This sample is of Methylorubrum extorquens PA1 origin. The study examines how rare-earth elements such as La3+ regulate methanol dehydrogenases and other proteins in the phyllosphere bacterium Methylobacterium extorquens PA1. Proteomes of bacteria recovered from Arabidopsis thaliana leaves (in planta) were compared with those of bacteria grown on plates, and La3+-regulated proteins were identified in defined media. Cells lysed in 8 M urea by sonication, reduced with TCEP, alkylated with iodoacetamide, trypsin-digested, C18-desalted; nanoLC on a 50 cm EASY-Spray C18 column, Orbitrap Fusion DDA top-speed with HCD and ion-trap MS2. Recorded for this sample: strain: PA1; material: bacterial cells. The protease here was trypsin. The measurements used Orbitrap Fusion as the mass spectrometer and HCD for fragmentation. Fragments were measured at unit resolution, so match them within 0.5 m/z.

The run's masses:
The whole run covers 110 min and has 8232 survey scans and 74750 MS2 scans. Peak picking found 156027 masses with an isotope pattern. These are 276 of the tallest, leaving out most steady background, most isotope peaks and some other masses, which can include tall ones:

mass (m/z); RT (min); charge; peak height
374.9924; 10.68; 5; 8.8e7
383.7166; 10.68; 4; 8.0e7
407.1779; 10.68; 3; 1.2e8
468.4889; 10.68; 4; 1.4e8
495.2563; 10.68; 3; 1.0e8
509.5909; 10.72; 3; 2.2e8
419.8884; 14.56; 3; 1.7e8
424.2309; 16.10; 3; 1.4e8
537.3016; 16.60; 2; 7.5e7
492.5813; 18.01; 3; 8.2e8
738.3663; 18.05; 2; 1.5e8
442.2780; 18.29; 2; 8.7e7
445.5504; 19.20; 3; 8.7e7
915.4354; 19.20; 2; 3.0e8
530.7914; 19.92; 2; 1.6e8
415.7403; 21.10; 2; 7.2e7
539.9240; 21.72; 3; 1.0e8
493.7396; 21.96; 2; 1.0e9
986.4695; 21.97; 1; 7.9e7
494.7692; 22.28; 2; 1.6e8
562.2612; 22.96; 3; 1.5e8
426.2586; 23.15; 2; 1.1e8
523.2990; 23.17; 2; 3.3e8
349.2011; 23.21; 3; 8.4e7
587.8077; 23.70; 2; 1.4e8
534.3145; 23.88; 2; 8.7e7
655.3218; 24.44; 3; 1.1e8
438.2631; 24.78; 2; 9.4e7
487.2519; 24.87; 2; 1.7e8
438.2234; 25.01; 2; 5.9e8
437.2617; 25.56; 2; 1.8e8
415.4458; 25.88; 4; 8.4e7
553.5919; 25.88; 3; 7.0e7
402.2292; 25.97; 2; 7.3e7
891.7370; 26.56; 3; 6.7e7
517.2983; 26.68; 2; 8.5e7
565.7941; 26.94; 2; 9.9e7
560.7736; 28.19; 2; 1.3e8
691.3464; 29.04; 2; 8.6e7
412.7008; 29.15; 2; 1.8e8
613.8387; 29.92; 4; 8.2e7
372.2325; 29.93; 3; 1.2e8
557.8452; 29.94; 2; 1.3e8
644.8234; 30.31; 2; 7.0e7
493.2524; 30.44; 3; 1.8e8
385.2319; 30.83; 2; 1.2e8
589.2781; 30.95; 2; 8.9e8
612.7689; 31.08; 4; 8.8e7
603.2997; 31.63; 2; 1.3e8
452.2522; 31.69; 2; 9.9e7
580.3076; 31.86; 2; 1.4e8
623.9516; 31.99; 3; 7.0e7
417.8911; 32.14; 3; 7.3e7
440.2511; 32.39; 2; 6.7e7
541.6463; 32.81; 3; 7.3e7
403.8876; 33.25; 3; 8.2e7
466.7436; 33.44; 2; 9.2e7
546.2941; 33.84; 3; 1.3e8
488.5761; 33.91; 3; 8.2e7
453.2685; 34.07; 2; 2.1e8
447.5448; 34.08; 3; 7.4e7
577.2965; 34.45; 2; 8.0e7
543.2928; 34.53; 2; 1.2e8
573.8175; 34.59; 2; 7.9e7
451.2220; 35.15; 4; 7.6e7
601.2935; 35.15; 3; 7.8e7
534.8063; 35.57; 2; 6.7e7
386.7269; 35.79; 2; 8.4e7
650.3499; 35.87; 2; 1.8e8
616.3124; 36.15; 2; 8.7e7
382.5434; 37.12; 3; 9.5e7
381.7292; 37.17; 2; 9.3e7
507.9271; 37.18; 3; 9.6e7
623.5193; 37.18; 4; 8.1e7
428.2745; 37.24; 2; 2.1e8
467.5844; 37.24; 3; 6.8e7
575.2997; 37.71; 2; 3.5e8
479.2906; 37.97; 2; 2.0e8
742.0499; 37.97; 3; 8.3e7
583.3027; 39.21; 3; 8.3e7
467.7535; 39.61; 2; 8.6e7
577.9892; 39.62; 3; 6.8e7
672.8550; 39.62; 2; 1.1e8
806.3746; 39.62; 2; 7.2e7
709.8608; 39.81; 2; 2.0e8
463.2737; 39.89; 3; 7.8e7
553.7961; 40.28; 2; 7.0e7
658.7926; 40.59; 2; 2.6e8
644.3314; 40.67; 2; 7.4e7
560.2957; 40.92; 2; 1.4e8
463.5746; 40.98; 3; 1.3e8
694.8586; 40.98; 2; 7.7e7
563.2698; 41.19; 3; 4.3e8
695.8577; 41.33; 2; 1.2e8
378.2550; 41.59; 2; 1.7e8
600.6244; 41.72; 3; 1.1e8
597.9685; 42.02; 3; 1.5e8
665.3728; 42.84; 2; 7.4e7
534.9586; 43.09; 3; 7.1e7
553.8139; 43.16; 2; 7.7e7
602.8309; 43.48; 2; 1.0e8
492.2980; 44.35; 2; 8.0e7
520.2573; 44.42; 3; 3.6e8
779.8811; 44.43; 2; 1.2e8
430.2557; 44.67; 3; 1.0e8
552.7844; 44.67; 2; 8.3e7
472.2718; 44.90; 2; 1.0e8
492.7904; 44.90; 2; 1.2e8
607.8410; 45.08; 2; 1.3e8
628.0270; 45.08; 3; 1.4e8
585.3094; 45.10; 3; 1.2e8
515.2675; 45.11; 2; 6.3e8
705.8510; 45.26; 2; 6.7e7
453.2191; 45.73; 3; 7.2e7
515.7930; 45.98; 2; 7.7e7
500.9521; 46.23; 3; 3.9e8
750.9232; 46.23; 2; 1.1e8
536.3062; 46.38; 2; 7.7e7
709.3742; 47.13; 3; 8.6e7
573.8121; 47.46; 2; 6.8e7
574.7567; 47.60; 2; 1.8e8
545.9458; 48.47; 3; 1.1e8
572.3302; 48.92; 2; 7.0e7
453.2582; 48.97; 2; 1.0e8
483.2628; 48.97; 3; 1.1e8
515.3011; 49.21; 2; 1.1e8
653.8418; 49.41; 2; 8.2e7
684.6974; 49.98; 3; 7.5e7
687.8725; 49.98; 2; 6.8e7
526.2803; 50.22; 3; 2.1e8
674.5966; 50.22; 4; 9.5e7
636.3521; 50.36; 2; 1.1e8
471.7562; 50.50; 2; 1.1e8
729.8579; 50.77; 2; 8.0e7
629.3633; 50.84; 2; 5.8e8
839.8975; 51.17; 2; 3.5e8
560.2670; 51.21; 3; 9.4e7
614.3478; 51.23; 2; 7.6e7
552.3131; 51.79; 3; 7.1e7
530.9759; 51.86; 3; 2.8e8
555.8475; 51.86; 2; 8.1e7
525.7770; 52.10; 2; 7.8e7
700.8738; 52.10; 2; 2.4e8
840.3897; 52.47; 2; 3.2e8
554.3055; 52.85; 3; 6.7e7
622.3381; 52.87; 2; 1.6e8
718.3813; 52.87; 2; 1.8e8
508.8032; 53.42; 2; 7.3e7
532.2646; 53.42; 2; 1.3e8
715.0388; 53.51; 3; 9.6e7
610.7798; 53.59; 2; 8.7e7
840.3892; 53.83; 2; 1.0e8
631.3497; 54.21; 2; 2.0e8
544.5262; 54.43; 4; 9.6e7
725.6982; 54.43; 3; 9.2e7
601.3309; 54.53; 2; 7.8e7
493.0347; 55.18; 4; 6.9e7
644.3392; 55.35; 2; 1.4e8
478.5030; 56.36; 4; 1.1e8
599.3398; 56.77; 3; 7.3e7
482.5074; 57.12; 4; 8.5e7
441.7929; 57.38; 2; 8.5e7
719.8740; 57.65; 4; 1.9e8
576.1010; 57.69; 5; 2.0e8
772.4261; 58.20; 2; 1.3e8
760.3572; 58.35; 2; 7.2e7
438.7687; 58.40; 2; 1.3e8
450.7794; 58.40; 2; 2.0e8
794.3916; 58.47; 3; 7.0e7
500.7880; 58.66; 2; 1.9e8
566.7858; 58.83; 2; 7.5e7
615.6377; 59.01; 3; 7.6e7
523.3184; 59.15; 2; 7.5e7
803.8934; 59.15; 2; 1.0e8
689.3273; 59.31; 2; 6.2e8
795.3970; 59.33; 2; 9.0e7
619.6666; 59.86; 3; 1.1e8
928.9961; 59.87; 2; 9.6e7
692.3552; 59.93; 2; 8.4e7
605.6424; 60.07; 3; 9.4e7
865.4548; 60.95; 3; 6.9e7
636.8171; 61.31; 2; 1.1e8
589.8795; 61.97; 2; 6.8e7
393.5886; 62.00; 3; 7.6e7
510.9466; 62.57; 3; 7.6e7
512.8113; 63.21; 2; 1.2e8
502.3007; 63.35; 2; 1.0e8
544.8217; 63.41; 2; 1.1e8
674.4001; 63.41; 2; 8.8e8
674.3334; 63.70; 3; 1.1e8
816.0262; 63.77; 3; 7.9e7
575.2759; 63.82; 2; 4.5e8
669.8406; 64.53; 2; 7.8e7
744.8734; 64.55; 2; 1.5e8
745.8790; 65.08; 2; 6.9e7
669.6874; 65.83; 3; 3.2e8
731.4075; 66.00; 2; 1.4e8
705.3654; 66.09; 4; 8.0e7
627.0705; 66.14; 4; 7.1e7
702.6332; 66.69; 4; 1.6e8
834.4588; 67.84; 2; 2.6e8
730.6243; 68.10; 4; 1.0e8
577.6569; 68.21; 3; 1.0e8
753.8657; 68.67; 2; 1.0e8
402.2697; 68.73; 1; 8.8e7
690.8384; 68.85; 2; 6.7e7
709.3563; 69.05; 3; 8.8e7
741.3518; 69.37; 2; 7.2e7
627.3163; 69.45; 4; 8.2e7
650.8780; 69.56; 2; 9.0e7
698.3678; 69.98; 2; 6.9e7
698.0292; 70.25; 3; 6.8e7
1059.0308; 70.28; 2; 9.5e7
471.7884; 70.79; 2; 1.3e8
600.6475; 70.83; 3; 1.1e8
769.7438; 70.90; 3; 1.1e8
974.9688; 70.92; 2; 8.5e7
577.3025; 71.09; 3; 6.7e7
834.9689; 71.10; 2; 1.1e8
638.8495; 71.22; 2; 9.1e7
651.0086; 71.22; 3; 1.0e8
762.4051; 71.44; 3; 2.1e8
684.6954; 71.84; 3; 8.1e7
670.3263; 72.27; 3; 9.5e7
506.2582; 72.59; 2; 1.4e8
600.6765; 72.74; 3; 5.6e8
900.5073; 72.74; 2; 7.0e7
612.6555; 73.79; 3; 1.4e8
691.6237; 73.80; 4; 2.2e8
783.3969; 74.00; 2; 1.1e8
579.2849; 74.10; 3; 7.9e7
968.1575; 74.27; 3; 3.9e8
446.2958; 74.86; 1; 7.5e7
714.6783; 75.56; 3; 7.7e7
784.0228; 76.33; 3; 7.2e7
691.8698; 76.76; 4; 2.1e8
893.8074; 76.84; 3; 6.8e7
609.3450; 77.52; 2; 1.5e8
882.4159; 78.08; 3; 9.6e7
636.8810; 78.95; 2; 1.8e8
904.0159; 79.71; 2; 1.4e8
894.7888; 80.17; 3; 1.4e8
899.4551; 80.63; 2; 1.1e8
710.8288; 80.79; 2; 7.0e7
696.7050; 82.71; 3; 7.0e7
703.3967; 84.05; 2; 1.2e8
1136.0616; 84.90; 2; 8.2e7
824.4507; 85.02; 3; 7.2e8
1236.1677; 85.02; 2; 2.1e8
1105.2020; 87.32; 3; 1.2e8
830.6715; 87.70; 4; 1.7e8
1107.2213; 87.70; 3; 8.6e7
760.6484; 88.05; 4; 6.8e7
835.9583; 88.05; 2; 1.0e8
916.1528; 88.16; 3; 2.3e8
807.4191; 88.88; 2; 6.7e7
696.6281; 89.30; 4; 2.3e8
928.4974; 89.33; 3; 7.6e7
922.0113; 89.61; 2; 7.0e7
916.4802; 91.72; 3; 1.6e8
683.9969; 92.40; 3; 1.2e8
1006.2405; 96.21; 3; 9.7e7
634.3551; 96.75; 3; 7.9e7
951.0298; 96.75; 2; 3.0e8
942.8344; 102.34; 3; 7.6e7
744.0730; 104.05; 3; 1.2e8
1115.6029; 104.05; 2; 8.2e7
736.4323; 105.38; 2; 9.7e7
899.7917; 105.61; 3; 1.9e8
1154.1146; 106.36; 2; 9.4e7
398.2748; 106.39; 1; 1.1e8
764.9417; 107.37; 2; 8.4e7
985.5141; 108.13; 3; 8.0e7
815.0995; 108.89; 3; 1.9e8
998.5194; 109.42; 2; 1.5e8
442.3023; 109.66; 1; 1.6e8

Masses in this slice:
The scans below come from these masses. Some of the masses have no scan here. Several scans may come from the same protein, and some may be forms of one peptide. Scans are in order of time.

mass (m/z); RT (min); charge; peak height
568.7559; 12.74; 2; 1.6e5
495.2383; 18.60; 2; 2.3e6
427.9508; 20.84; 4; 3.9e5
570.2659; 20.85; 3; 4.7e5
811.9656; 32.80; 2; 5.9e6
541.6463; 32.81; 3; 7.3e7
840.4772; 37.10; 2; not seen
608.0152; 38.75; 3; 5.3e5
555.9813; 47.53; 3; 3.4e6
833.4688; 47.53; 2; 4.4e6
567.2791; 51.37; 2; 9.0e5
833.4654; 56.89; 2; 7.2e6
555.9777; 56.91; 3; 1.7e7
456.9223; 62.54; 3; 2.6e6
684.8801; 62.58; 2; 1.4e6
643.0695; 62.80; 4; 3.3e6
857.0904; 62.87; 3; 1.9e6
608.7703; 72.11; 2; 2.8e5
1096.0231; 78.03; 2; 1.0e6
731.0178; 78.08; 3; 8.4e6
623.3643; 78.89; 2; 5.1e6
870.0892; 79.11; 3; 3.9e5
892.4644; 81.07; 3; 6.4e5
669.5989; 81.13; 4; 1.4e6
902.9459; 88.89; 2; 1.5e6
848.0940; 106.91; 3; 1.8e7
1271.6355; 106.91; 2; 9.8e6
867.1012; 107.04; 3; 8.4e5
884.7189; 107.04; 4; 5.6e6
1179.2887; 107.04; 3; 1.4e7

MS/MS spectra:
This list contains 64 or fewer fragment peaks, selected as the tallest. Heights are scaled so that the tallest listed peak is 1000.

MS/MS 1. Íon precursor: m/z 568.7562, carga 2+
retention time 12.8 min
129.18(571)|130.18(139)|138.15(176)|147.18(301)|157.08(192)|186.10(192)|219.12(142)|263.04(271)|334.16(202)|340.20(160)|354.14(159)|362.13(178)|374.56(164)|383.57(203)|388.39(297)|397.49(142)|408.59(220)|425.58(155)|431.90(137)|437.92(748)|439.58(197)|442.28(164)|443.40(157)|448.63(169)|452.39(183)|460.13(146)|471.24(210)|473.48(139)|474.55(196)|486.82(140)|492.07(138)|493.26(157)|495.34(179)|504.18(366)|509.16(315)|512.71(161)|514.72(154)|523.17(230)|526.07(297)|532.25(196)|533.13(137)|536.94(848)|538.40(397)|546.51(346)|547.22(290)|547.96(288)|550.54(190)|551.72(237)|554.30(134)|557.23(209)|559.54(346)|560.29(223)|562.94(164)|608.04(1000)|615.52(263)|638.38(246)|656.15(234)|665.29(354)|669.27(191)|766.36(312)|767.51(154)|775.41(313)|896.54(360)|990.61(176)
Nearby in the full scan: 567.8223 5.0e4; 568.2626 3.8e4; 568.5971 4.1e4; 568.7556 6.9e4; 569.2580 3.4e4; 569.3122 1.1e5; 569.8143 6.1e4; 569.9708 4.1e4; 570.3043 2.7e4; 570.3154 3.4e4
Peaks accounted for: y1-H2O 129.18 | y1 147.18 | b2 263.04 | a3 334.16 | b3 362.13 | y6++ 388.39 | y7++ 437.92 | a4 471.24 | y8++ 495.34 | y4 509.16 | precursor-H2O++ 559.54 | y5 638.38 | y6 775.41
Interpretation: M[Oxidation]DVHEYQAK (prob. 0.99)

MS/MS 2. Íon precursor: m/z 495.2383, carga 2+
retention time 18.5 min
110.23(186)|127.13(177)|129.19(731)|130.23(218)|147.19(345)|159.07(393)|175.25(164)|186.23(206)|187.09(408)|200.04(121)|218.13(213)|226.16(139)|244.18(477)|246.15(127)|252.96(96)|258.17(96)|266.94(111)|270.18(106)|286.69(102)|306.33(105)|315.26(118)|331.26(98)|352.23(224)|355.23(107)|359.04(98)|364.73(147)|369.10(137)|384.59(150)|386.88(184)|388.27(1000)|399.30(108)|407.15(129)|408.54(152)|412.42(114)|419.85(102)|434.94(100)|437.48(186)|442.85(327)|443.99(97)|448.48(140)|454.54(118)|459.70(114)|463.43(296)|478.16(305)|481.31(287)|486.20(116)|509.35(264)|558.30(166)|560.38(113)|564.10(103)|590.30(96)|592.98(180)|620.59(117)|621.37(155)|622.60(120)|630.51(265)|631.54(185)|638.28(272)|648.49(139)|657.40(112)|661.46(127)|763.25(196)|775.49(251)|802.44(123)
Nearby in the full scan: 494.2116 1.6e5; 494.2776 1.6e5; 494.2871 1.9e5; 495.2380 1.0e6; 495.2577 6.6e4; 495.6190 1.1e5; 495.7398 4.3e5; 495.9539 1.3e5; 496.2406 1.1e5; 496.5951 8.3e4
Against scan 1, this peptide measures about 147.04 Da lighter. The peaks in common include that scan's y1, y4, y5, y6 and y6++.
Peaks accounted for: Imm-H 110.23 | y1-H2O 129.19 | y1 147.19 | a2 187.09 | y2 218.13 | b3 352.23 | y6++ 388.27 | b4 481.31 | y4 509.35 | y5-NH3 621.37 | y5 638.28 | y6 775.49
Interpretation: DVHEYQAK (prob. 0.99)

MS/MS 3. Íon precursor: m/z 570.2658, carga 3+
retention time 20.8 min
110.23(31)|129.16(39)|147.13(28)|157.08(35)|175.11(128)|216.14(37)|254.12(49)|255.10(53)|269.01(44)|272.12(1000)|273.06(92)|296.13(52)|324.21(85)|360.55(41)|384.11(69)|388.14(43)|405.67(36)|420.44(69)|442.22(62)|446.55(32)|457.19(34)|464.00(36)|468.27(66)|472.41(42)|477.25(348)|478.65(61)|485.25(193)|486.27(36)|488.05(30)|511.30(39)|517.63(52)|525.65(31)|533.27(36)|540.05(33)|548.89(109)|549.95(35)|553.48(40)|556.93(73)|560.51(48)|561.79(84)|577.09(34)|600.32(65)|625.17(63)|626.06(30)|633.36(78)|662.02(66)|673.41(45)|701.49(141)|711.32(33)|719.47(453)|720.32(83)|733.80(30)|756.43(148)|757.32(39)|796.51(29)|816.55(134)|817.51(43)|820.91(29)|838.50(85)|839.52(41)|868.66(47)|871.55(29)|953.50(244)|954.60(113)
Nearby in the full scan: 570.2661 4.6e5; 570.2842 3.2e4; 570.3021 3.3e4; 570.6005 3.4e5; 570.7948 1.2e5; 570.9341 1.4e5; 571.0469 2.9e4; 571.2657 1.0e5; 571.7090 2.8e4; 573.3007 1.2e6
Peaks accounted for: Imm-H 110.23 | a1 129.16 | y1 175.11 | y2 272.12 | b8++ 477.25 | b11++ 633.36 | b12++ 662.02 | b6 701.49 | b13++ 719.47 | y7 756.43 | y7 isotope 757.32 | b7 838.50 | b7 isotope 839.52 | y8 871.55 | b8 953.50 | b8 isotope 954.60
Interpretation: RNIADMHDPSQGDPR (prob. 0.98)

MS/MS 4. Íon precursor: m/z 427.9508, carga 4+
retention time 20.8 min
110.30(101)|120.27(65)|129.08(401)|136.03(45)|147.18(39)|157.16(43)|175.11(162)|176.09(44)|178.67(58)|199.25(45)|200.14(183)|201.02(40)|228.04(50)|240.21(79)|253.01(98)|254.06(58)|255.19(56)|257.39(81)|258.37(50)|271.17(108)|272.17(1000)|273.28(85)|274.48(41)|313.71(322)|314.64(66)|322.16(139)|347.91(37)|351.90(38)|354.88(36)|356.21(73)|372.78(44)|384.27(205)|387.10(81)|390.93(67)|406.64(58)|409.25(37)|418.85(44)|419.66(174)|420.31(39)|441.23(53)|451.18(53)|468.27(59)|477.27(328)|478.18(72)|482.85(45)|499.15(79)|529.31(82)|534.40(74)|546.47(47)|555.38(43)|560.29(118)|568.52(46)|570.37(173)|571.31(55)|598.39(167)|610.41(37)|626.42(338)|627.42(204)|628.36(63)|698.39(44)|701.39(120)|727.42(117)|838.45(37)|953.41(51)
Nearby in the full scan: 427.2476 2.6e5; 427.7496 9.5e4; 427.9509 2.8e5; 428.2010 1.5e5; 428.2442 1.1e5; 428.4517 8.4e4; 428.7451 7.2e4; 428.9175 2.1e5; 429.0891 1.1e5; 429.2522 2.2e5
The same neutral mass as scan 3, at another charge and at about the same time. Shared peaks include that scan's b6, b7, b8, b8++, y1 and y2.
Peaks accounted for: a1 129.08 | y1-H2O 157.16 | y1 175.11 | b2 271.17 | y2 272.17 | a3 356.21 | b3 384.27 | y3 387.10 | b7++ 419.66 | b8++ 477.27 | b10-H2O++ 560.29 | y10++ or b5 570.37 | b6 701.39 | b7 838.45 | b8 953.41
Interpretation: RNIADMHDPSQGDPR (prob. 0.99)

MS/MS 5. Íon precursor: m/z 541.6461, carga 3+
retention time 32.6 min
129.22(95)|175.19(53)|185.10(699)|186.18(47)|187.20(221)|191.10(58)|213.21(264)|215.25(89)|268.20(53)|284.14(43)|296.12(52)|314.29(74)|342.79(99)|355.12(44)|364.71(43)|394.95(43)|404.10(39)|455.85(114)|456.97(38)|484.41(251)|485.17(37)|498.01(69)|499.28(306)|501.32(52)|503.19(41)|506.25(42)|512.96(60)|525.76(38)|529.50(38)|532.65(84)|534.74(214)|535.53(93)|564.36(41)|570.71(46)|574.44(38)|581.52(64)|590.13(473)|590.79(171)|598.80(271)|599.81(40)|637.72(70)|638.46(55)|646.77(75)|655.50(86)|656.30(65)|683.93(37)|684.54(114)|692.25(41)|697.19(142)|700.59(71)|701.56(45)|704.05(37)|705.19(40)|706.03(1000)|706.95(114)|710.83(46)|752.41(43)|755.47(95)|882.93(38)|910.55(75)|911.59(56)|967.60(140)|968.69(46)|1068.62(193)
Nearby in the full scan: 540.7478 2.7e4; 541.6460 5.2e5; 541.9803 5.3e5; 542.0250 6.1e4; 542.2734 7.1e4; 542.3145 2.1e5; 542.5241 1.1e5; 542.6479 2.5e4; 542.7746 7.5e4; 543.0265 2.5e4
Peaks accounted for: y1 175.19 | a2 185.10 | b2 213.21 | b3 314.29 | y6++ 342.79 | y8++ 455.85 | y9++ 484.41 | y4 499.28 | y10++ 534.74 | y11-H2O++ 590.13 | y11++ 598.80 | b6-H2O 638.46 | y12++ 655.50 | y6 684.54 | y13++ 706.03 | y14++ 755.47 | y8 910.55 | y8 isotope 911.59 | y9 967.60 | y9 isotope 968.69 | y10 1068.62
Interpretation: LVTLQTGPEGKPVQR (prob. 0.99)

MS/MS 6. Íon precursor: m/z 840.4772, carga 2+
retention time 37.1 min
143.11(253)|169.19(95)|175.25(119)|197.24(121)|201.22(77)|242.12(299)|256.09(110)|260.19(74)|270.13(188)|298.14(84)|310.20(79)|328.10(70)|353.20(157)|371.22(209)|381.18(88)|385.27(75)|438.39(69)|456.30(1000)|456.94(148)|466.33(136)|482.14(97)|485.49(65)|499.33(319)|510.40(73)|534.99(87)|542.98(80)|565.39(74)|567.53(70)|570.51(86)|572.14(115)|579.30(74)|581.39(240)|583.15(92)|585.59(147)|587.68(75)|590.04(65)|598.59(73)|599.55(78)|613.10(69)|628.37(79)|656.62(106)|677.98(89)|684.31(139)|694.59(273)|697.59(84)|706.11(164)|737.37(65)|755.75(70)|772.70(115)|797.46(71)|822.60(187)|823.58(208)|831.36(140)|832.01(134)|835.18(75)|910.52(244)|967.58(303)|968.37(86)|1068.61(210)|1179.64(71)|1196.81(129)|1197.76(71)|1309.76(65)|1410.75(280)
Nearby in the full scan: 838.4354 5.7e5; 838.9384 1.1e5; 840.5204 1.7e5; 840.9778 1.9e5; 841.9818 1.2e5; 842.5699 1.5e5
Relative to scan 5, this peptide measures about 57.02 Da heavier. Shared peaks include that scan's y1, y4, y6, y8, y9, y10, y10++ and y13++. Moved by the same mass: scan 5's b2 to 270.13, b3 to 371.22.
Peaks accounted for: a1 143.11 | y1 175.25 | a2 242.12 | b2 270.13 | b3-H2O 353.20 | b3 371.22 | y3-NH3 385.27 | b4-H2O 466.33 | y4 499.33 | y10++ 534.99 | y6 684.31 | y13++ 706.11 | precursor-H2O++ 831.36 | y8 910.52 | y9 967.58 | y10 1068.61 | y11-NH3 1179.64 | y12 1309.76 | y13 1410.75
Interpretation: [Carbamidomethyl]-LVTLQTGPEGKPVQR (prob. 0.85)

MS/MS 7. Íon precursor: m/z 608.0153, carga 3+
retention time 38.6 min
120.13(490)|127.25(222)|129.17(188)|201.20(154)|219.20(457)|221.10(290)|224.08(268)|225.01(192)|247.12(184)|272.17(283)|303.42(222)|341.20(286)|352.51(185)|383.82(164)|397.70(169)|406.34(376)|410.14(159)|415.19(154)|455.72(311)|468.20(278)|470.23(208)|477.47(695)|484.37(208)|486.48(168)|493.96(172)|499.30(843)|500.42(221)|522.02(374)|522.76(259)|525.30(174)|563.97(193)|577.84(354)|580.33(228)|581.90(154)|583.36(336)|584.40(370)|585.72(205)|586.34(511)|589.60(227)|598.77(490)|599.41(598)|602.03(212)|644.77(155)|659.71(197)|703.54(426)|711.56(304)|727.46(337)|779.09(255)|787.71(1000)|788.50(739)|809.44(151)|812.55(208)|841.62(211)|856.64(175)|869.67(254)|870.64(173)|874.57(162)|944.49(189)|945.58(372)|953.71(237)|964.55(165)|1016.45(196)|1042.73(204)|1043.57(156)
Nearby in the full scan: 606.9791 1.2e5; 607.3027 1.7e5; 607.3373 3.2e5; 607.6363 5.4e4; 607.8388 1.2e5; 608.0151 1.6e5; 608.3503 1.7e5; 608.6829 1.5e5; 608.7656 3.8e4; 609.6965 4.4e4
Peaks accounted for: a1 129.17 | y2 303.42 | a3 341.20 | b4 470.23 | y8++ 477.47 | y4 499.30 | y4 isotope 500.42 | b5 583.36 | precursor-H2O+++ 602.03 | b6 711.56 | y6 727.46 | b7 812.55 | y7 856.64 | b8 869.67 | b8 isotope 870.64 | y8 953.71
Interpretation: RLVTLQTGPEGK[Carbamyl]PVQR (prob. 0.90)

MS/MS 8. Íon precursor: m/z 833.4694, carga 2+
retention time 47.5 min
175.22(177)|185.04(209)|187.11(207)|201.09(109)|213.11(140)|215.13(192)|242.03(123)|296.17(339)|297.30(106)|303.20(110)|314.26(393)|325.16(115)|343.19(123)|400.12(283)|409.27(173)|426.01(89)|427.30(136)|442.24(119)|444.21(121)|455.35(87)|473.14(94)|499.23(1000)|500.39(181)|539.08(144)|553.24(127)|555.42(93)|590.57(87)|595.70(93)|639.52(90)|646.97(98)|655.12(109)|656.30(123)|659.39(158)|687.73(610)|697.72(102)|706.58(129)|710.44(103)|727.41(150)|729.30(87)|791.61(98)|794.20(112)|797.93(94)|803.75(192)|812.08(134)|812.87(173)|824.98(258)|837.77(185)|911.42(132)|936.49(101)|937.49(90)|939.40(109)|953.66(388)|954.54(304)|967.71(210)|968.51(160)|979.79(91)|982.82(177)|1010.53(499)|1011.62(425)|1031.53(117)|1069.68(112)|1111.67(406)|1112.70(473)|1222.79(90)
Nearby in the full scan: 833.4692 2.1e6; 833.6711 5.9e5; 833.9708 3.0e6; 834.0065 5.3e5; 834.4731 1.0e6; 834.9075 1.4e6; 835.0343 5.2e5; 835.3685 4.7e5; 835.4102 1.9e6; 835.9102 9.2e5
Against scan 6, this peptide measures about 14.02 Da lighter. Recurring here: scan 6's y1 and y4. Shifted by that mass: that scan's y9 to 953.66 (y8 here).
Peaks accounted for: y1 175.22 | b2 213.11 | b3-H2O 296.17 | y2 303.20 | b3 314.26 | b4-H2O 409.27 | b4 427.30 | y4 499.23 | y4 isotope 500.39 | b5 555.42 | b6-NH3 639.52 | b6 656.30 | y6-NH3 710.44 | y6 727.41 | b9 939.40 | y8 953.66 | y9 1010.53 | y10 1111.67
Interpretation: LVTLQTGPEGK[Carbamyl]PVQR (prob. 0.90)

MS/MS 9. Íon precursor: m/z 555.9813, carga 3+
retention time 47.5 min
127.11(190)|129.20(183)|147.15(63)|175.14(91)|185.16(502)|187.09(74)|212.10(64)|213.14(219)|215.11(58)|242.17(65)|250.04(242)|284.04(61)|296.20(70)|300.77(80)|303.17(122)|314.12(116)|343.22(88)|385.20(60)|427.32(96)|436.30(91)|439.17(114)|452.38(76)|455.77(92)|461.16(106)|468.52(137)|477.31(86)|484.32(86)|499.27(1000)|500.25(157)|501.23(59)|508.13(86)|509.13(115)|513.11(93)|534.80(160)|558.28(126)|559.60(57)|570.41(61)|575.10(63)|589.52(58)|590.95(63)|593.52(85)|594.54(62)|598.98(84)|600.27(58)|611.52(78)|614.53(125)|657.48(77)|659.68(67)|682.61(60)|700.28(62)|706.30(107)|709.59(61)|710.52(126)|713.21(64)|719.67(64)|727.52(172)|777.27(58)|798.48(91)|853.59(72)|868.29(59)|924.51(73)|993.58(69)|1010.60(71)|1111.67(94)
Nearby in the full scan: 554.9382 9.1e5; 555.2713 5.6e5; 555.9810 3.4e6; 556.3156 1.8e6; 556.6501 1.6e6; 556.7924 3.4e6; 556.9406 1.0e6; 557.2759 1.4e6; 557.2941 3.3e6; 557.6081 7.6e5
Same neutral mass as scan 8, at another charge and at about the same time. Shared peaks include scan 8's b2, b3, b4, y1, y2, y4, y9 and y10.
Peaks accounted for: y1 175.14 | a2 185.16 | b2 213.14 | b3-H2O 296.20 | y2 303.17 | b3 314.12 | y3-NH3 385.20 | b4 427.32 | b9-H2O++ 461.16 | y8++ 477.31 | y4 499.27 | y4 isotope 500.25 | b13++ 682.61 | y13++ or y6 727.52 | y9 1010.60 | y10 1111.67
Interpretation: LVTLQTGPEGK[Carbamyl]PVQR (prob. 0.90)

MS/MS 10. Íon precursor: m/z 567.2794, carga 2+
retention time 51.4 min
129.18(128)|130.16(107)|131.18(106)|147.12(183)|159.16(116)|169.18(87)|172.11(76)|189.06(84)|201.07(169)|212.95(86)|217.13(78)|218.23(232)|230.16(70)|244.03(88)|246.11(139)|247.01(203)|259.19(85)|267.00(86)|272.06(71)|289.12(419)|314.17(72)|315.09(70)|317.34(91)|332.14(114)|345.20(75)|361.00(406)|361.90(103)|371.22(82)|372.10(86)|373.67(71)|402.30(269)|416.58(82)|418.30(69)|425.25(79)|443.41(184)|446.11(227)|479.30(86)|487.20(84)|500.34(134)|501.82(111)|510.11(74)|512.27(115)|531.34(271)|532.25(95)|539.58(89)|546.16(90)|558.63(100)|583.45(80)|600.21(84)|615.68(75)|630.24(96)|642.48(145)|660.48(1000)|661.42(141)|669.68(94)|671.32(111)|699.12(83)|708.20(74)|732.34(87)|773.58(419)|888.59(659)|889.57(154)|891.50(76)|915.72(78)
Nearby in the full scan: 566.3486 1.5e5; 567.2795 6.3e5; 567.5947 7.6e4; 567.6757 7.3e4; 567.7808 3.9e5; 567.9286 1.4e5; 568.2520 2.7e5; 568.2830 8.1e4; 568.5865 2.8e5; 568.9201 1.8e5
Peaks accounted for: y1-H2O 129.18 | y1 147.12 | y2-NH3 201.07 | y2 218.23 | b3 246.11 | y3-NH3 272.06 | y3 289.12 | b4 361.00 | b4 isotope 361.90 | y4 402.30 | y5 531.34 | y5 isotope 532.25 | precursor-H2O++ 558.63 | y6 660.48 | y6 isotope 661.42 | b7 732.34 | y7 773.58 | y8 888.59 | y8 isotope 889.57
Interpretation: GGMDIEEIAAK (prob. 0.99)

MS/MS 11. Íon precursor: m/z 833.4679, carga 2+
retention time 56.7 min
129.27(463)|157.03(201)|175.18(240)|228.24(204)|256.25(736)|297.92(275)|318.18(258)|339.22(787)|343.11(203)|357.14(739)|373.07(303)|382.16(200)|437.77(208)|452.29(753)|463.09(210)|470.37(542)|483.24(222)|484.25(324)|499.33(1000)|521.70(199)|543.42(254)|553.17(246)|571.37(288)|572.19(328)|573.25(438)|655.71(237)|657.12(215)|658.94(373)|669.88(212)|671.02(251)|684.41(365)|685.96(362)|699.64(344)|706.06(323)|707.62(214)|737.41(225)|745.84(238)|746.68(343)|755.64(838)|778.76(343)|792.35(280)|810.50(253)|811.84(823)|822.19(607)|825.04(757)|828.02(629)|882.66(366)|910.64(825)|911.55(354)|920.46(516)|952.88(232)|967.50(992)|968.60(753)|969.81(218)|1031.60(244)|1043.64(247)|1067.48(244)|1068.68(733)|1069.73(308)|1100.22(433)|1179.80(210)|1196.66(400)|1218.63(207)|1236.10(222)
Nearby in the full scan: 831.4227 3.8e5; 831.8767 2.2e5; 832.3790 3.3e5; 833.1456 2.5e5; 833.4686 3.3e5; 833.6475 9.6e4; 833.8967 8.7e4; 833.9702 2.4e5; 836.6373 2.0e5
Against scan 6, this peptide measures about 14.02 Da lighter. The peaks in common include that scan's y1, y4, y6, y8, y9, y10 and y13++. Shifted by that mass: scan 6's b2 to 256.25, b3 to 357.14.
Peaks accounted for: a1 129.27 | b1 157.03 | y1 175.18 | a2 228.24 | b2 256.25 | b3-H2O 339.22 | b3 357.14 | b4-H2O 452.29 | b4 470.37 | y9++ 484.25 | y4 499.33 | y12++ 655.71 | y6 684.41 | b6 699.64 | y13++ 706.06 | b14++ or y14-H2O++ 746.68 | y14++ 755.64 | y8 910.64 | y8 isotope 911.55 | y9 967.50 | y9 isotope 968.60 | y10 1068.68 | y10 isotope 1069.73 | y11 1196.66
Interpretation: [Carbamyl]-LVTLQTGPEGKPVQR (prob. 0.90)

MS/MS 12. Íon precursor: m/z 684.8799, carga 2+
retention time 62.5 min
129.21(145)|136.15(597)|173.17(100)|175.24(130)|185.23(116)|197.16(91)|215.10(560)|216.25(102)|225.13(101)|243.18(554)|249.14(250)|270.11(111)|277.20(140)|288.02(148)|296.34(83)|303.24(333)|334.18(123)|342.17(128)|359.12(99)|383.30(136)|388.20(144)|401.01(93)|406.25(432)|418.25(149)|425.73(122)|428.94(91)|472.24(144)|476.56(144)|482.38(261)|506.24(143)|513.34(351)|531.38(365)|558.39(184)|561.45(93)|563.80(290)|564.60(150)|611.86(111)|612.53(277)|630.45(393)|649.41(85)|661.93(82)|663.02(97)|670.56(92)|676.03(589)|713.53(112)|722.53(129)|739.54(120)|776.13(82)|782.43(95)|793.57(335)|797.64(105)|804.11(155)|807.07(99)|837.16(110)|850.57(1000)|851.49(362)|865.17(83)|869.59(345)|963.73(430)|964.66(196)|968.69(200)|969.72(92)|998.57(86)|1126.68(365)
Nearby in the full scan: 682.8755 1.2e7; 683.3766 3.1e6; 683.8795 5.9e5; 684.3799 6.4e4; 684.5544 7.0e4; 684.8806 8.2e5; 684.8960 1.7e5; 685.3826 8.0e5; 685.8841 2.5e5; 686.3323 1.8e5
Peaks accounted for: y1-H2O 129.21 | Imm-Y 136.15 | a2 215.10 | b2-H2O 225.13 | b2 243.18 | y2 303.24 | b3-H2O 388.20 | b3 406.25 | y3 418.25 | y8++ 482.38 | y4-H2O 513.34 | y4 531.38 | b5-H2O 558.39 | y5 630.45 | precursor-H2O++ 676.03 | b6 739.54 | y6 793.57 | y7 850.57 | y7 isotope 851.49 | y8 963.73 | y8 isotope 964.66 | y9 1126.68
Interpretation: ELYLGYVLDRK (prob. 0.99)

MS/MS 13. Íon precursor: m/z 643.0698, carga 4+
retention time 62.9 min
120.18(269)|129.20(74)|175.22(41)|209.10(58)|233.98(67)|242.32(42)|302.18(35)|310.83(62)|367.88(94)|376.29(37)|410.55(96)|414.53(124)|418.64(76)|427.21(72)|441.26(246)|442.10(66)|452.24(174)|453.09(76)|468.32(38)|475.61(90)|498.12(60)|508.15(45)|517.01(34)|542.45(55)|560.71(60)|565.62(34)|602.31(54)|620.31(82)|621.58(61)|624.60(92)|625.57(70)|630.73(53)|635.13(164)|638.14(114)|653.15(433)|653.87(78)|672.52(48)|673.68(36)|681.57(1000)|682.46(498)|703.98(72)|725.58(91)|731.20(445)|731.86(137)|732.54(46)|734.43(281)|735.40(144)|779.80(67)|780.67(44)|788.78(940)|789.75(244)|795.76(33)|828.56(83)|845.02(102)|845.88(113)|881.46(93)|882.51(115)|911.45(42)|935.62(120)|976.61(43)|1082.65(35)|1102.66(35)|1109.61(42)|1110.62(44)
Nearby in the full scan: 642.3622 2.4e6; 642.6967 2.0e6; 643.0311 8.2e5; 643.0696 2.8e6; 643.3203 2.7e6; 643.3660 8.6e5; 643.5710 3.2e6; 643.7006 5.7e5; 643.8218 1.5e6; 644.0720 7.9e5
Peaks accounted for: Imm-F 120.18 | y1 175.22 | b2 209.10 | b7++ 310.83 | b8++ 367.88 | y3-NH3 376.29 | b9++ 441.26 | b5 452.24 | y8++ 468.32 | y9++ 517.01 | b7-H2O 602.31 | b7 620.31 | y12++ or b13-H2O++ 624.60 | y13++ 653.15 | y14++ 681.57 | y15++ 731.20 | b8 734.43 | b8 isotope 735.40 | y16++ 788.78 | y17++ 845.02 | b9 881.46 | y8 935.62 | b10-H2O 976.61 | y10-NH3 1102.66 | b11 1109.61
Interpretation: HAGGEPANFLDVGGGASPDRVATAFR (prob. 0.99)

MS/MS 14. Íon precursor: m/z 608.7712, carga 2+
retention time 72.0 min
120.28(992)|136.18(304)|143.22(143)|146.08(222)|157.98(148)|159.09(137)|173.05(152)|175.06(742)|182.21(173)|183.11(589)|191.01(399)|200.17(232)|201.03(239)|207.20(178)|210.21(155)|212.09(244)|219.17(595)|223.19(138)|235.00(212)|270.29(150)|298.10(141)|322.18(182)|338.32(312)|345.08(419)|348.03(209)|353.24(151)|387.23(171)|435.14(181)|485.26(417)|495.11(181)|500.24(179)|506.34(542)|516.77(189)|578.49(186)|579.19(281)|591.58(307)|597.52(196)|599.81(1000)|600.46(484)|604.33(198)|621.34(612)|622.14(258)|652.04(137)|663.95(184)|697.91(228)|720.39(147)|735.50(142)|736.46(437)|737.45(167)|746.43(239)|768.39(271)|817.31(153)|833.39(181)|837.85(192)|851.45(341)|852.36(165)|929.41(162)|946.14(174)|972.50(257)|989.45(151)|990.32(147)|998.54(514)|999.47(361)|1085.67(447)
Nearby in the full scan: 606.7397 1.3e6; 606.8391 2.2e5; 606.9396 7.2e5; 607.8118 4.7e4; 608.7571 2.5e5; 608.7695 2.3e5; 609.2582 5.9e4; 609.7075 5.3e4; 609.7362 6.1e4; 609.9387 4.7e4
Peaks accounted for: Imm-F 120.28 | y1 175.06 | a2 191.01 | b2 219.17 | y2 322.18 | a3 338.32 | y4 506.34 | precursor-H2O++ 599.81 | y5-NH3 604.33 | y5 621.34 | y6 736.46 | y6 isotope 737.45 | y7 851.45 | y7 isotope 852.36 | y8 998.54 | y8 isotope 999.47 | y9 1085.67
Interpretation: MSFDDN[Deamidated]ALFR (prob. 0.99)

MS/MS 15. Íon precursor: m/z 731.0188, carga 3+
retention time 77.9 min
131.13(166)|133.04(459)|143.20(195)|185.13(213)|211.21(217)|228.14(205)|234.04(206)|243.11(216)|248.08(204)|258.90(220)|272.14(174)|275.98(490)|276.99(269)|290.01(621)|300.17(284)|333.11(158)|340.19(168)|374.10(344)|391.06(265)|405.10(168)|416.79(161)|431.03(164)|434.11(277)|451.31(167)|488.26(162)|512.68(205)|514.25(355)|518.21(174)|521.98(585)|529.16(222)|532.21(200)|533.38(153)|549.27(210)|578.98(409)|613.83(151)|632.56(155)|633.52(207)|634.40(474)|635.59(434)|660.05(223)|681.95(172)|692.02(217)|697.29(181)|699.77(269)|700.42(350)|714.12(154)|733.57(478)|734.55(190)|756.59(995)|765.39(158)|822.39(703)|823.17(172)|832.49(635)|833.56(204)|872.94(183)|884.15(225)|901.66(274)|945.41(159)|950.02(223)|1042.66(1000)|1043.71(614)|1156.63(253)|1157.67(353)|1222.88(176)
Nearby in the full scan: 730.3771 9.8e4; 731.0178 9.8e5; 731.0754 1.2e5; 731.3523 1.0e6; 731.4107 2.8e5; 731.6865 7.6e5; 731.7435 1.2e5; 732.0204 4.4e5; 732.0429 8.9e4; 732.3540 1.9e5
Peaks accounted for: a2 248.08 | y2-H2O 272.14 | b2 275.98 | y2 290.01 | b3 391.06 | y3 405.10 | y7++ 416.79 | b9++ 518.21 | y9++ 521.98 | b5 549.27 | y10++ 578.98 | y5 634.40 | y12++ 699.77 | y6 733.57 | y6 isotope 734.55 | y13++ 756.59 | y14++ 822.39 | y7 832.49 | y7 isotope 833.56 | y15++ 872.94 | y8 945.41 | y9 1042.66 | y9 isotope 1043.71 | y10 1156.63
Interpretation: DC[Carbamidomethyl]DGTMLEINPLVVTKDDR (prob. 0.99)

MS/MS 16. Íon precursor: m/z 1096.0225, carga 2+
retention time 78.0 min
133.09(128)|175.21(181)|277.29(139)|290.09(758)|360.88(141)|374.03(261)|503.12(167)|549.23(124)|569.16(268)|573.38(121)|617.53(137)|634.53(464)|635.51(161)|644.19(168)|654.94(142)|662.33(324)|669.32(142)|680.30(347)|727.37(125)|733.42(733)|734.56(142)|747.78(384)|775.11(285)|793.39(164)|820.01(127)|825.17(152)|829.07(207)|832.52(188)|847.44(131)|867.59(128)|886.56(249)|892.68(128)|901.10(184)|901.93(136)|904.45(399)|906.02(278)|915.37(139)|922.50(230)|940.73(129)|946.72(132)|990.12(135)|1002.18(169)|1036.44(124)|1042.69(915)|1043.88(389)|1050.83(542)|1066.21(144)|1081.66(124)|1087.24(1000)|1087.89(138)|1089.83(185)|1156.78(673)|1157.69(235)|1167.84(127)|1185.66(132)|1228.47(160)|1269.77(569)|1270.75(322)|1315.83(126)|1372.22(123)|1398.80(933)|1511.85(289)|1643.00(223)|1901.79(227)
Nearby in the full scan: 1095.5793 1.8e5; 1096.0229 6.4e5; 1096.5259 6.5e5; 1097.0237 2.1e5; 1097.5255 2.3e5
The same neutral mass as scan 15, in a different charge state and at about the same time. Shared peaks include that scan's b5, y2, y5, y6, y7, y9 and y10.
Peaks accounted for: y1 175.21 | y2 290.09 | b5 549.23 | y5 634.53 | y5 isotope 635.51 | b6-H2O 662.33 | b6 680.30 | y6 733.42 | y6 isotope 734.56 | y13-H2O++ 747.78 | b7 793.39 | y7 832.52 | y16++ 901.10 | b8-H2O 904.45 | b8 922.50 | y9 1042.69 | y9 isotope 1043.88 | precursor-H2O++ 1087.24 | precursor-NH3++ 1087.89 | y10 1156.78 | y10 isotope 1157.69 | b11-H2O 1228.47 | y11 1269.77 | y11 isotope 1270.75 | y12 1398.80 | y13 1511.85 | y14 1643.00 | b17 1901.79
Interpretation: DC[Carbamidomethyl]DGTMLEINPLVVTKDDR (prob. 0.99)

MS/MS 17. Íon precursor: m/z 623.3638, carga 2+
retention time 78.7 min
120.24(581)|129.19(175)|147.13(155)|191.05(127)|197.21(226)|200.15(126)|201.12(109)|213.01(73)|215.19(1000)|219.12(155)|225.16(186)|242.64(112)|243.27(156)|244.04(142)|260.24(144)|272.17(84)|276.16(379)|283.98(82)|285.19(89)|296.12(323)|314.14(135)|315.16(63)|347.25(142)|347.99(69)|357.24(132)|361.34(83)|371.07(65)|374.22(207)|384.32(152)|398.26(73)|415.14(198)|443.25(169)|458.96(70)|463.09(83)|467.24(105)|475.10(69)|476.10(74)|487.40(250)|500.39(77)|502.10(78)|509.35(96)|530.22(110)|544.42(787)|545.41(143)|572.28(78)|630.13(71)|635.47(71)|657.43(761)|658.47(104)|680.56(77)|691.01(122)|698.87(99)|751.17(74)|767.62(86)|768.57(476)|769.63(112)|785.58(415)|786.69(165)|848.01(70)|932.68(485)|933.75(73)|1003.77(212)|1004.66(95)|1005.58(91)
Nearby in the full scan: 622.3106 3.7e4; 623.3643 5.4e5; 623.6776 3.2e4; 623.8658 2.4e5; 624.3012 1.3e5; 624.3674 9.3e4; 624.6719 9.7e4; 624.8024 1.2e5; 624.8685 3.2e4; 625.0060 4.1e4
Peaks accounted for: Imm-F 120.24 | y1-H2O 129.19 | y1 147.13 | a2 215.19 | b2-H2O 225.16 | b2 243.27 | y2 260.24 | b3-H2O 296.12 | b3 314.14 | y3-NH3 357.24 | y3 374.22 | b4-H2O 443.25 | y4 487.40 | y5 544.42 | y5 isotope 545.41 | b5-NH3 572.28 | y6 657.43 | y6 isotope 658.47 | y7-NH3 768.57 | y7-NH3 isotope 769.63 | y7 785.58 | y7 isotope 786.69 | y8 932.68 | y8 isotope 933.75 | y9 1003.77 | y9 isotope 1004.66
Interpretation: EIAFQLGLNIK (prob. 0.99)

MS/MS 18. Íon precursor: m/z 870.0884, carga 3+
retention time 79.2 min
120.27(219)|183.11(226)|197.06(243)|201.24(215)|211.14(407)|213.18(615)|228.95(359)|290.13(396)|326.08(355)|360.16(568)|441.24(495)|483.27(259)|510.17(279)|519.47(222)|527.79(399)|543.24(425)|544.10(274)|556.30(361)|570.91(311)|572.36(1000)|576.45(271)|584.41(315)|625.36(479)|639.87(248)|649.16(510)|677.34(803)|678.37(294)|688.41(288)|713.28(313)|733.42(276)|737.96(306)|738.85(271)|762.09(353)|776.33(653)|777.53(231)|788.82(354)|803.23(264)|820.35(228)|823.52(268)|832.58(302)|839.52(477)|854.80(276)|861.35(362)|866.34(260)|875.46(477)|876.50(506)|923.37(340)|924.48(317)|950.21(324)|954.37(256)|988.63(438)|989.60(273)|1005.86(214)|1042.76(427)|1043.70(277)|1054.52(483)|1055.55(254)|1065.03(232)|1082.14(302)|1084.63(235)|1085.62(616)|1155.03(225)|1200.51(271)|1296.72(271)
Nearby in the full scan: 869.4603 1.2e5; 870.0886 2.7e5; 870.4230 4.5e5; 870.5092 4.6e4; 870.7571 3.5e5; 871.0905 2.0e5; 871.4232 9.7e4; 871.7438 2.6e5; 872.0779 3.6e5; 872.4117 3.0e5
Peaks accounted for: y2 290.13 | b9++ 527.79 | y4 576.45 | b10++ 584.41 | b11-H2O++ 639.87 | b11++ 649.16 | y5 677.34 | y5 isotope 678.37 | y6 776.33 | y6 isotope 777.53 | y7 875.46 | b8 923.37 | y8 988.63 | y8 isotope 989.60 | b9 1054.52 | b9 isotope 1055.55 | y9 1085.62
Interpretation: AFRDC[Carbamidomethyl]DGTMLEINPLVVTK[Carbamyl]DDR (prob. 0.90)

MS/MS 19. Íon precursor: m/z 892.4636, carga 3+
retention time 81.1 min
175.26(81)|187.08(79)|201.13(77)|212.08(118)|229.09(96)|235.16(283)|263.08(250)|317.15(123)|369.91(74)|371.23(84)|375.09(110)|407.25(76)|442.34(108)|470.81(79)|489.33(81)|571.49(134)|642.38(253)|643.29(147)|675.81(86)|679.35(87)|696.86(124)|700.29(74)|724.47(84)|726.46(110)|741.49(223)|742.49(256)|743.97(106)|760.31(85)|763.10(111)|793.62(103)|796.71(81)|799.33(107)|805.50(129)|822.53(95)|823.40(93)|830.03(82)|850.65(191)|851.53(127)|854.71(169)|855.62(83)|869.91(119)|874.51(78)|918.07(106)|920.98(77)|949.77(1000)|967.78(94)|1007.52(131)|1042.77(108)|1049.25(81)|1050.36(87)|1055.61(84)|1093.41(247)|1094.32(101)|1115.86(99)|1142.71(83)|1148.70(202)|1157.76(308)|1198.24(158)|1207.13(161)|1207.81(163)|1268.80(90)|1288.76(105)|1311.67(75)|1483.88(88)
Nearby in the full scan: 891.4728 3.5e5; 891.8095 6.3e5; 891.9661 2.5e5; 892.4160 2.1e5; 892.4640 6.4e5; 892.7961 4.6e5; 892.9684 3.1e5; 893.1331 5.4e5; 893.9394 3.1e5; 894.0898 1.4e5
Peaks accounted for: a2 235.16 | b2 263.08 | b7-H2O 760.31 | y12++ 763.10 | y6 793.62 | y7 850.65 | y7 isotope 851.53 | y15++ 949.77 | y16++ 1007.52 | y17++ 1042.77 | y18++ 1093.41 | y19-H2O++ 1148.70 | y19++ 1157.76 | y20-H2O++ 1198.24 | y20++ 1207.13 | y21++ 1288.76
Interpretation: VYVETADPFERELYLGYVLDRK (prob. 0.90)

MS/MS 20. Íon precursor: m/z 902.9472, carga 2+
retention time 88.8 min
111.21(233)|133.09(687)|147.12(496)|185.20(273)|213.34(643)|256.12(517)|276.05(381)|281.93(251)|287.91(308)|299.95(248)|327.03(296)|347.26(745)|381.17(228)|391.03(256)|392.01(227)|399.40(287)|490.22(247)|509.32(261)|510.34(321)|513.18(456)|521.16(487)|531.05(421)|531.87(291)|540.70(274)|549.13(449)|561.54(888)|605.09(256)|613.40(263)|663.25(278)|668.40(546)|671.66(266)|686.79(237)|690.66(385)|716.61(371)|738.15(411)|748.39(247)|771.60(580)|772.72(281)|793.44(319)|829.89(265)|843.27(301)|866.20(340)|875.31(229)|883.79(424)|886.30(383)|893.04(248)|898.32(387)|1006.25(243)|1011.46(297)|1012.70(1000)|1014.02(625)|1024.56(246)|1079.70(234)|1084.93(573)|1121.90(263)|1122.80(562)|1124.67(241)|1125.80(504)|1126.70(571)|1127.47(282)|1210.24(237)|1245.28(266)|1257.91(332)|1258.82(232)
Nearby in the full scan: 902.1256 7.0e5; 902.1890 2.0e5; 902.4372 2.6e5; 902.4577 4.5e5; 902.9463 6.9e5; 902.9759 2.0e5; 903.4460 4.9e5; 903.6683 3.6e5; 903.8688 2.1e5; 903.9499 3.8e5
Relative to scan 16, the neutral mass is about 386.15 Da lighter. Recurring here: that scan's b5 and b7. Moved by the same mass: that scan's y6 to 347.26 (y3 here), y11 to 883.79 (y8 here), y12 to 1012.70 (y9 here), y13 to 1125.80 (y10 here).
Peaks accounted for: y1 147.12 | b2 276.05 | y3 347.26 | b3 391.03 | b5 549.13 | b7 793.44 | y8 883.79 | y9 1012.70 | y10 1125.80
Interpretation: DC[Carbamidomethyl]DGTMLEINPLVVTK (prob. 0.99)

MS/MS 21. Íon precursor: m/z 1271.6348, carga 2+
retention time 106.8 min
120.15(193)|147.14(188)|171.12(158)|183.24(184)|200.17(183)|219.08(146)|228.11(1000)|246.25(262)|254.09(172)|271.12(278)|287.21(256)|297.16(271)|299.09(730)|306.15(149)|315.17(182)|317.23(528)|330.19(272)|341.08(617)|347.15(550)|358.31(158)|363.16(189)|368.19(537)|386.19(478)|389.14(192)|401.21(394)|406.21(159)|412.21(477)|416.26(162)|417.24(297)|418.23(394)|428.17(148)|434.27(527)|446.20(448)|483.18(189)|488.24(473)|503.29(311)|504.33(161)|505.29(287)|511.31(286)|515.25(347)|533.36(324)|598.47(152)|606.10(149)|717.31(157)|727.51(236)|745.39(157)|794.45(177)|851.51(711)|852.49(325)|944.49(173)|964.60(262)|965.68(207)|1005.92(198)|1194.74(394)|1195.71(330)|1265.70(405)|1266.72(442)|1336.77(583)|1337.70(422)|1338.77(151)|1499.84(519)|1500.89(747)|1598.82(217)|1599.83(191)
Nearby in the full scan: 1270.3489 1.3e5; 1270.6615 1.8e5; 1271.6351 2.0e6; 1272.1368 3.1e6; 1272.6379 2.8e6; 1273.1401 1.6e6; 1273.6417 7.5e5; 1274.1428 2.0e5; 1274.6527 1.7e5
Peaks accounted for: Imm-F 120.15 | y1 147.14 | a3 200.17 | b3 228.11 | y2 246.25 | b4 299.09 | y3 317.23 | b5-H2O 428.17 | b5 446.20 | y4 503.29 | a6 505.29 | b6-H2O 515.25 | b6 533.36 | a8 717.31 | b8-H2O 727.51 | b8 745.39 | y7 794.45 | y8 851.51 | y8 isotope 852.49 | b10 944.49 | y9 964.60 | y11 1194.74 | y11 isotope 1195.71 | y12 1265.70 | y13 1336.77 | y13 isotope 1337.70 | y14 1499.84 | y15 1598.82 | y15 isotope 1599.83
Interpretation: GAVAFSPDQAVYAATELGGSFWAVK (prob. 0.99)

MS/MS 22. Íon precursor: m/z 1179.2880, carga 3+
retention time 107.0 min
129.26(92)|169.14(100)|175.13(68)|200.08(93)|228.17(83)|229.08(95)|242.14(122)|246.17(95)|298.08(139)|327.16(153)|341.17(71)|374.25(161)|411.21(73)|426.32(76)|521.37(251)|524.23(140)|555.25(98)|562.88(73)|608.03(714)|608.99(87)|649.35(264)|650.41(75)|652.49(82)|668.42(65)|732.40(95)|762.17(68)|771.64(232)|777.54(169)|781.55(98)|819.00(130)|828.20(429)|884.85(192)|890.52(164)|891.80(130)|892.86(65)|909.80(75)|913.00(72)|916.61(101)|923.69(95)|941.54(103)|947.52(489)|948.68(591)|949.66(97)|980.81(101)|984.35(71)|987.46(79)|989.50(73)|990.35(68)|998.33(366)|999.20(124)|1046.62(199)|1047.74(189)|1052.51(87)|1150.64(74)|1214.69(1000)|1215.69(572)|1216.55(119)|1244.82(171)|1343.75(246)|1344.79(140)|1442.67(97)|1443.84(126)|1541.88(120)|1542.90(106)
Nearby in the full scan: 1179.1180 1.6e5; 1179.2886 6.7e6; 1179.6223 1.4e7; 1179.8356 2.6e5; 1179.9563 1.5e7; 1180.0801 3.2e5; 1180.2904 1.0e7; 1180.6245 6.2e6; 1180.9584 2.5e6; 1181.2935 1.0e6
Peaks accounted for: y1 175.13 | y2-H2O or b3-H2O 228.17 | y2-NH3 or b3-NH3 229.08 | y2 or b3 246.17 | y3 374.25 | y4 521.37 | y11++ 608.03 | y5 649.35 | y5 isotope 650.41 | b7 732.40 | b15++ or y14++ 771.64 | y6 777.54 | b16-H2O++ 819.00 | b16++ 828.20 | b17++ or y16++ 884.85 | y7 890.52 | y17++ 941.54 | y8 947.52 | b18++ 948.68 | b10 987.46 | y18++ or b19++ 998.33 | y9 1046.62 | y11 1214.69 | y11 isotope 1215.69 | y12 1343.75 | y12 isotope 1344.79 | a14 or y13 1442.67 | y14 1541.88 | y14 isotope 1542.90
Interpretation: GGMDIEEIAAKEPEALIQVVVEPAVGLQQFQAR (prob. 0.99)

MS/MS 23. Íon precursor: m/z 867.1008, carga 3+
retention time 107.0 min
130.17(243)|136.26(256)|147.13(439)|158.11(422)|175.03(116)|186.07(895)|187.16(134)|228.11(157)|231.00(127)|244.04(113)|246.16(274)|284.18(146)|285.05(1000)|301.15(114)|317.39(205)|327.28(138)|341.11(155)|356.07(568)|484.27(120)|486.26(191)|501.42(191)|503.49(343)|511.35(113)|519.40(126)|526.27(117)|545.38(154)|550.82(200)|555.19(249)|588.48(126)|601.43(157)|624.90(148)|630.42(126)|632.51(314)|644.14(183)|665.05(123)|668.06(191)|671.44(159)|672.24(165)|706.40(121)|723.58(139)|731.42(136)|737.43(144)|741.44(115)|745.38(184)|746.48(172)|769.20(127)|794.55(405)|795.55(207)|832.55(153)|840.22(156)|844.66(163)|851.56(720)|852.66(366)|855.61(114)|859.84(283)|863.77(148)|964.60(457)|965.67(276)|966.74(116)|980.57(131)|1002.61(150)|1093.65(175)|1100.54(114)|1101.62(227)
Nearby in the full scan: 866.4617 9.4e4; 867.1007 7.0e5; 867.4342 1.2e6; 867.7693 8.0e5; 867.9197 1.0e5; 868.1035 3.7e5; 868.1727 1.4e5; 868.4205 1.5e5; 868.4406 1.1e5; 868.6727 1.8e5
Compared with scan 21, this peptide measures about 57.03 Da heavier. Shared peaks include scan 21's y1, y2, y3, y4, y7, y8 and y9. Moved by the same mass: that scan's b3 to 285.05, b4 to 356.07.
Peaks accounted for: y1-NH3 130.17 | Imm-Y 136.26 | y1 147.13 | a2 158.11 | b2 186.07 | y2 246.16 | b3 285.05 | y3 317.39 | b4 356.07 | y4 503.49 | b12++ or y5-H2O 632.51 | b13++ 668.06 | y6 737.43 | y7 794.55 | y7 isotope 795.55 | y8 851.56 | y8 isotope 852.66 | y9 964.60 | y9 isotope 965.67 | y10 1093.65 | b11 1100.54
Interpretation: [Carbamidomethyl]-GAVAFSPDQAVYAATELGGSFWAVK (prob. 0.70)

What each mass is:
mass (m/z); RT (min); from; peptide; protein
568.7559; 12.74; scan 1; M[Oxidation]DVHEYQAK; mtkA
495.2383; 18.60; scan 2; DVHEYQAK; mtkA
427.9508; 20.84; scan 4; RNIADMHDPSQGDPR; mtkA
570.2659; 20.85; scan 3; RNIADMHDPSQGDPR; mtkA
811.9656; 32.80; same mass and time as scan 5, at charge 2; LVTLQTGPEGKPVQR; mtkA
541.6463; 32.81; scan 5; LVTLQTGPEGKPVQR; mtkA
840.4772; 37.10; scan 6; [Carbamidomethyl]-LVTLQTGPEGKPVQR; mtkA
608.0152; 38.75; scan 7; RLVTLQTGPEGK[Carbamyl]PVQR; mtkA
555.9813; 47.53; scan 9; LVTLQTGPEGK[Carbamyl]PVQR; mtkA
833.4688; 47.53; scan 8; LVTLQTGPEGK[Carbamyl]PVQR; mtkA
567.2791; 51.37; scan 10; GGMDIEEIAAK; mtkA
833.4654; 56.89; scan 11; [Carbamyl]-LVTLQTGPEGKPVQR; mtkA
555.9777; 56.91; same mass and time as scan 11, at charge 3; [Carbamyl]-LVTLQTGPEGKPVQR; mtkA
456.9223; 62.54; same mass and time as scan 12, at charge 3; ELYLGYVLDRK; mtkA
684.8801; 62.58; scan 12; ELYLGYVLDRK; mtkA
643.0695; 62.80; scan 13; HAGGEPANFLDVGGGASPDRVATAFR; mtkA
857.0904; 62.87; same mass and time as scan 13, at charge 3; HAGGEPANFLDVGGGASPDRVATAFR; mtkA
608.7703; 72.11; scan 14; MSFDDN[Deamidated]ALFR; mtkA
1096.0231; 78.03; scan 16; DC[Carbamidomethyl]DGTMLEINPLVVTKDDR; mtkA
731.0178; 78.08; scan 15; DC[Carbamidomethyl]DGTMLEINPLVVTKDDR; mtkA
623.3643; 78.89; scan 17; EIAFQLGLNIK; mtkA
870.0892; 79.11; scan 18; AFRDC[Carbamidomethyl]DGTMLEINPLVVTK[Carbamyl]DDR; mtkA
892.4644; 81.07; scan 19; VYVETADPFERELYLGYVLDRK; mtkA
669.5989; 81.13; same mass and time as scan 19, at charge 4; VYVETADPFERELYLGYVLDRK; mtkA
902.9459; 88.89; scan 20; DC[Carbamidomethyl]DGTMLEINPLVVTK; mtkA
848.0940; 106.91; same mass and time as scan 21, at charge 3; GAVAFSPDQAVYAATELGGSFWAVK; mtkA
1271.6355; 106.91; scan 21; GAVAFSPDQAVYAATELGGSFWAVK; mtkA
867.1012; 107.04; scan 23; [Carbamidomethyl]-GAVAFSPDQAVYAATELGGSFWAVK (uncertain); mtkA, if the peptide is right
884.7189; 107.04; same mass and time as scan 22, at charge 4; GGMDIEEIAAKEPEALIQVVVEPAVGLQQFQAR; mtkA
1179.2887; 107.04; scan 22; GGMDIEEIAAKEPEALIQVVVEPAVGLQQFQAR; mtkA

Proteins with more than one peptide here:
- Scans 1, 2, 3, 4, 5, 6, 7, 8, 9, 10, 11, 12, 13, 14, 15, 16, 17, 18, 19, 20, 21 and 22: 16 peptides of Succinate--CoA ligase [ADP-forming] subunit beta (mtkA, A0A1S1P402, Methylorubrum extorquens). These scans cover residues 1-9, 22-46, 80-117, 129-172, 187-208, 216-225, 227-241 and 278-303 of its 390 residues. Scan 23 may belong here too.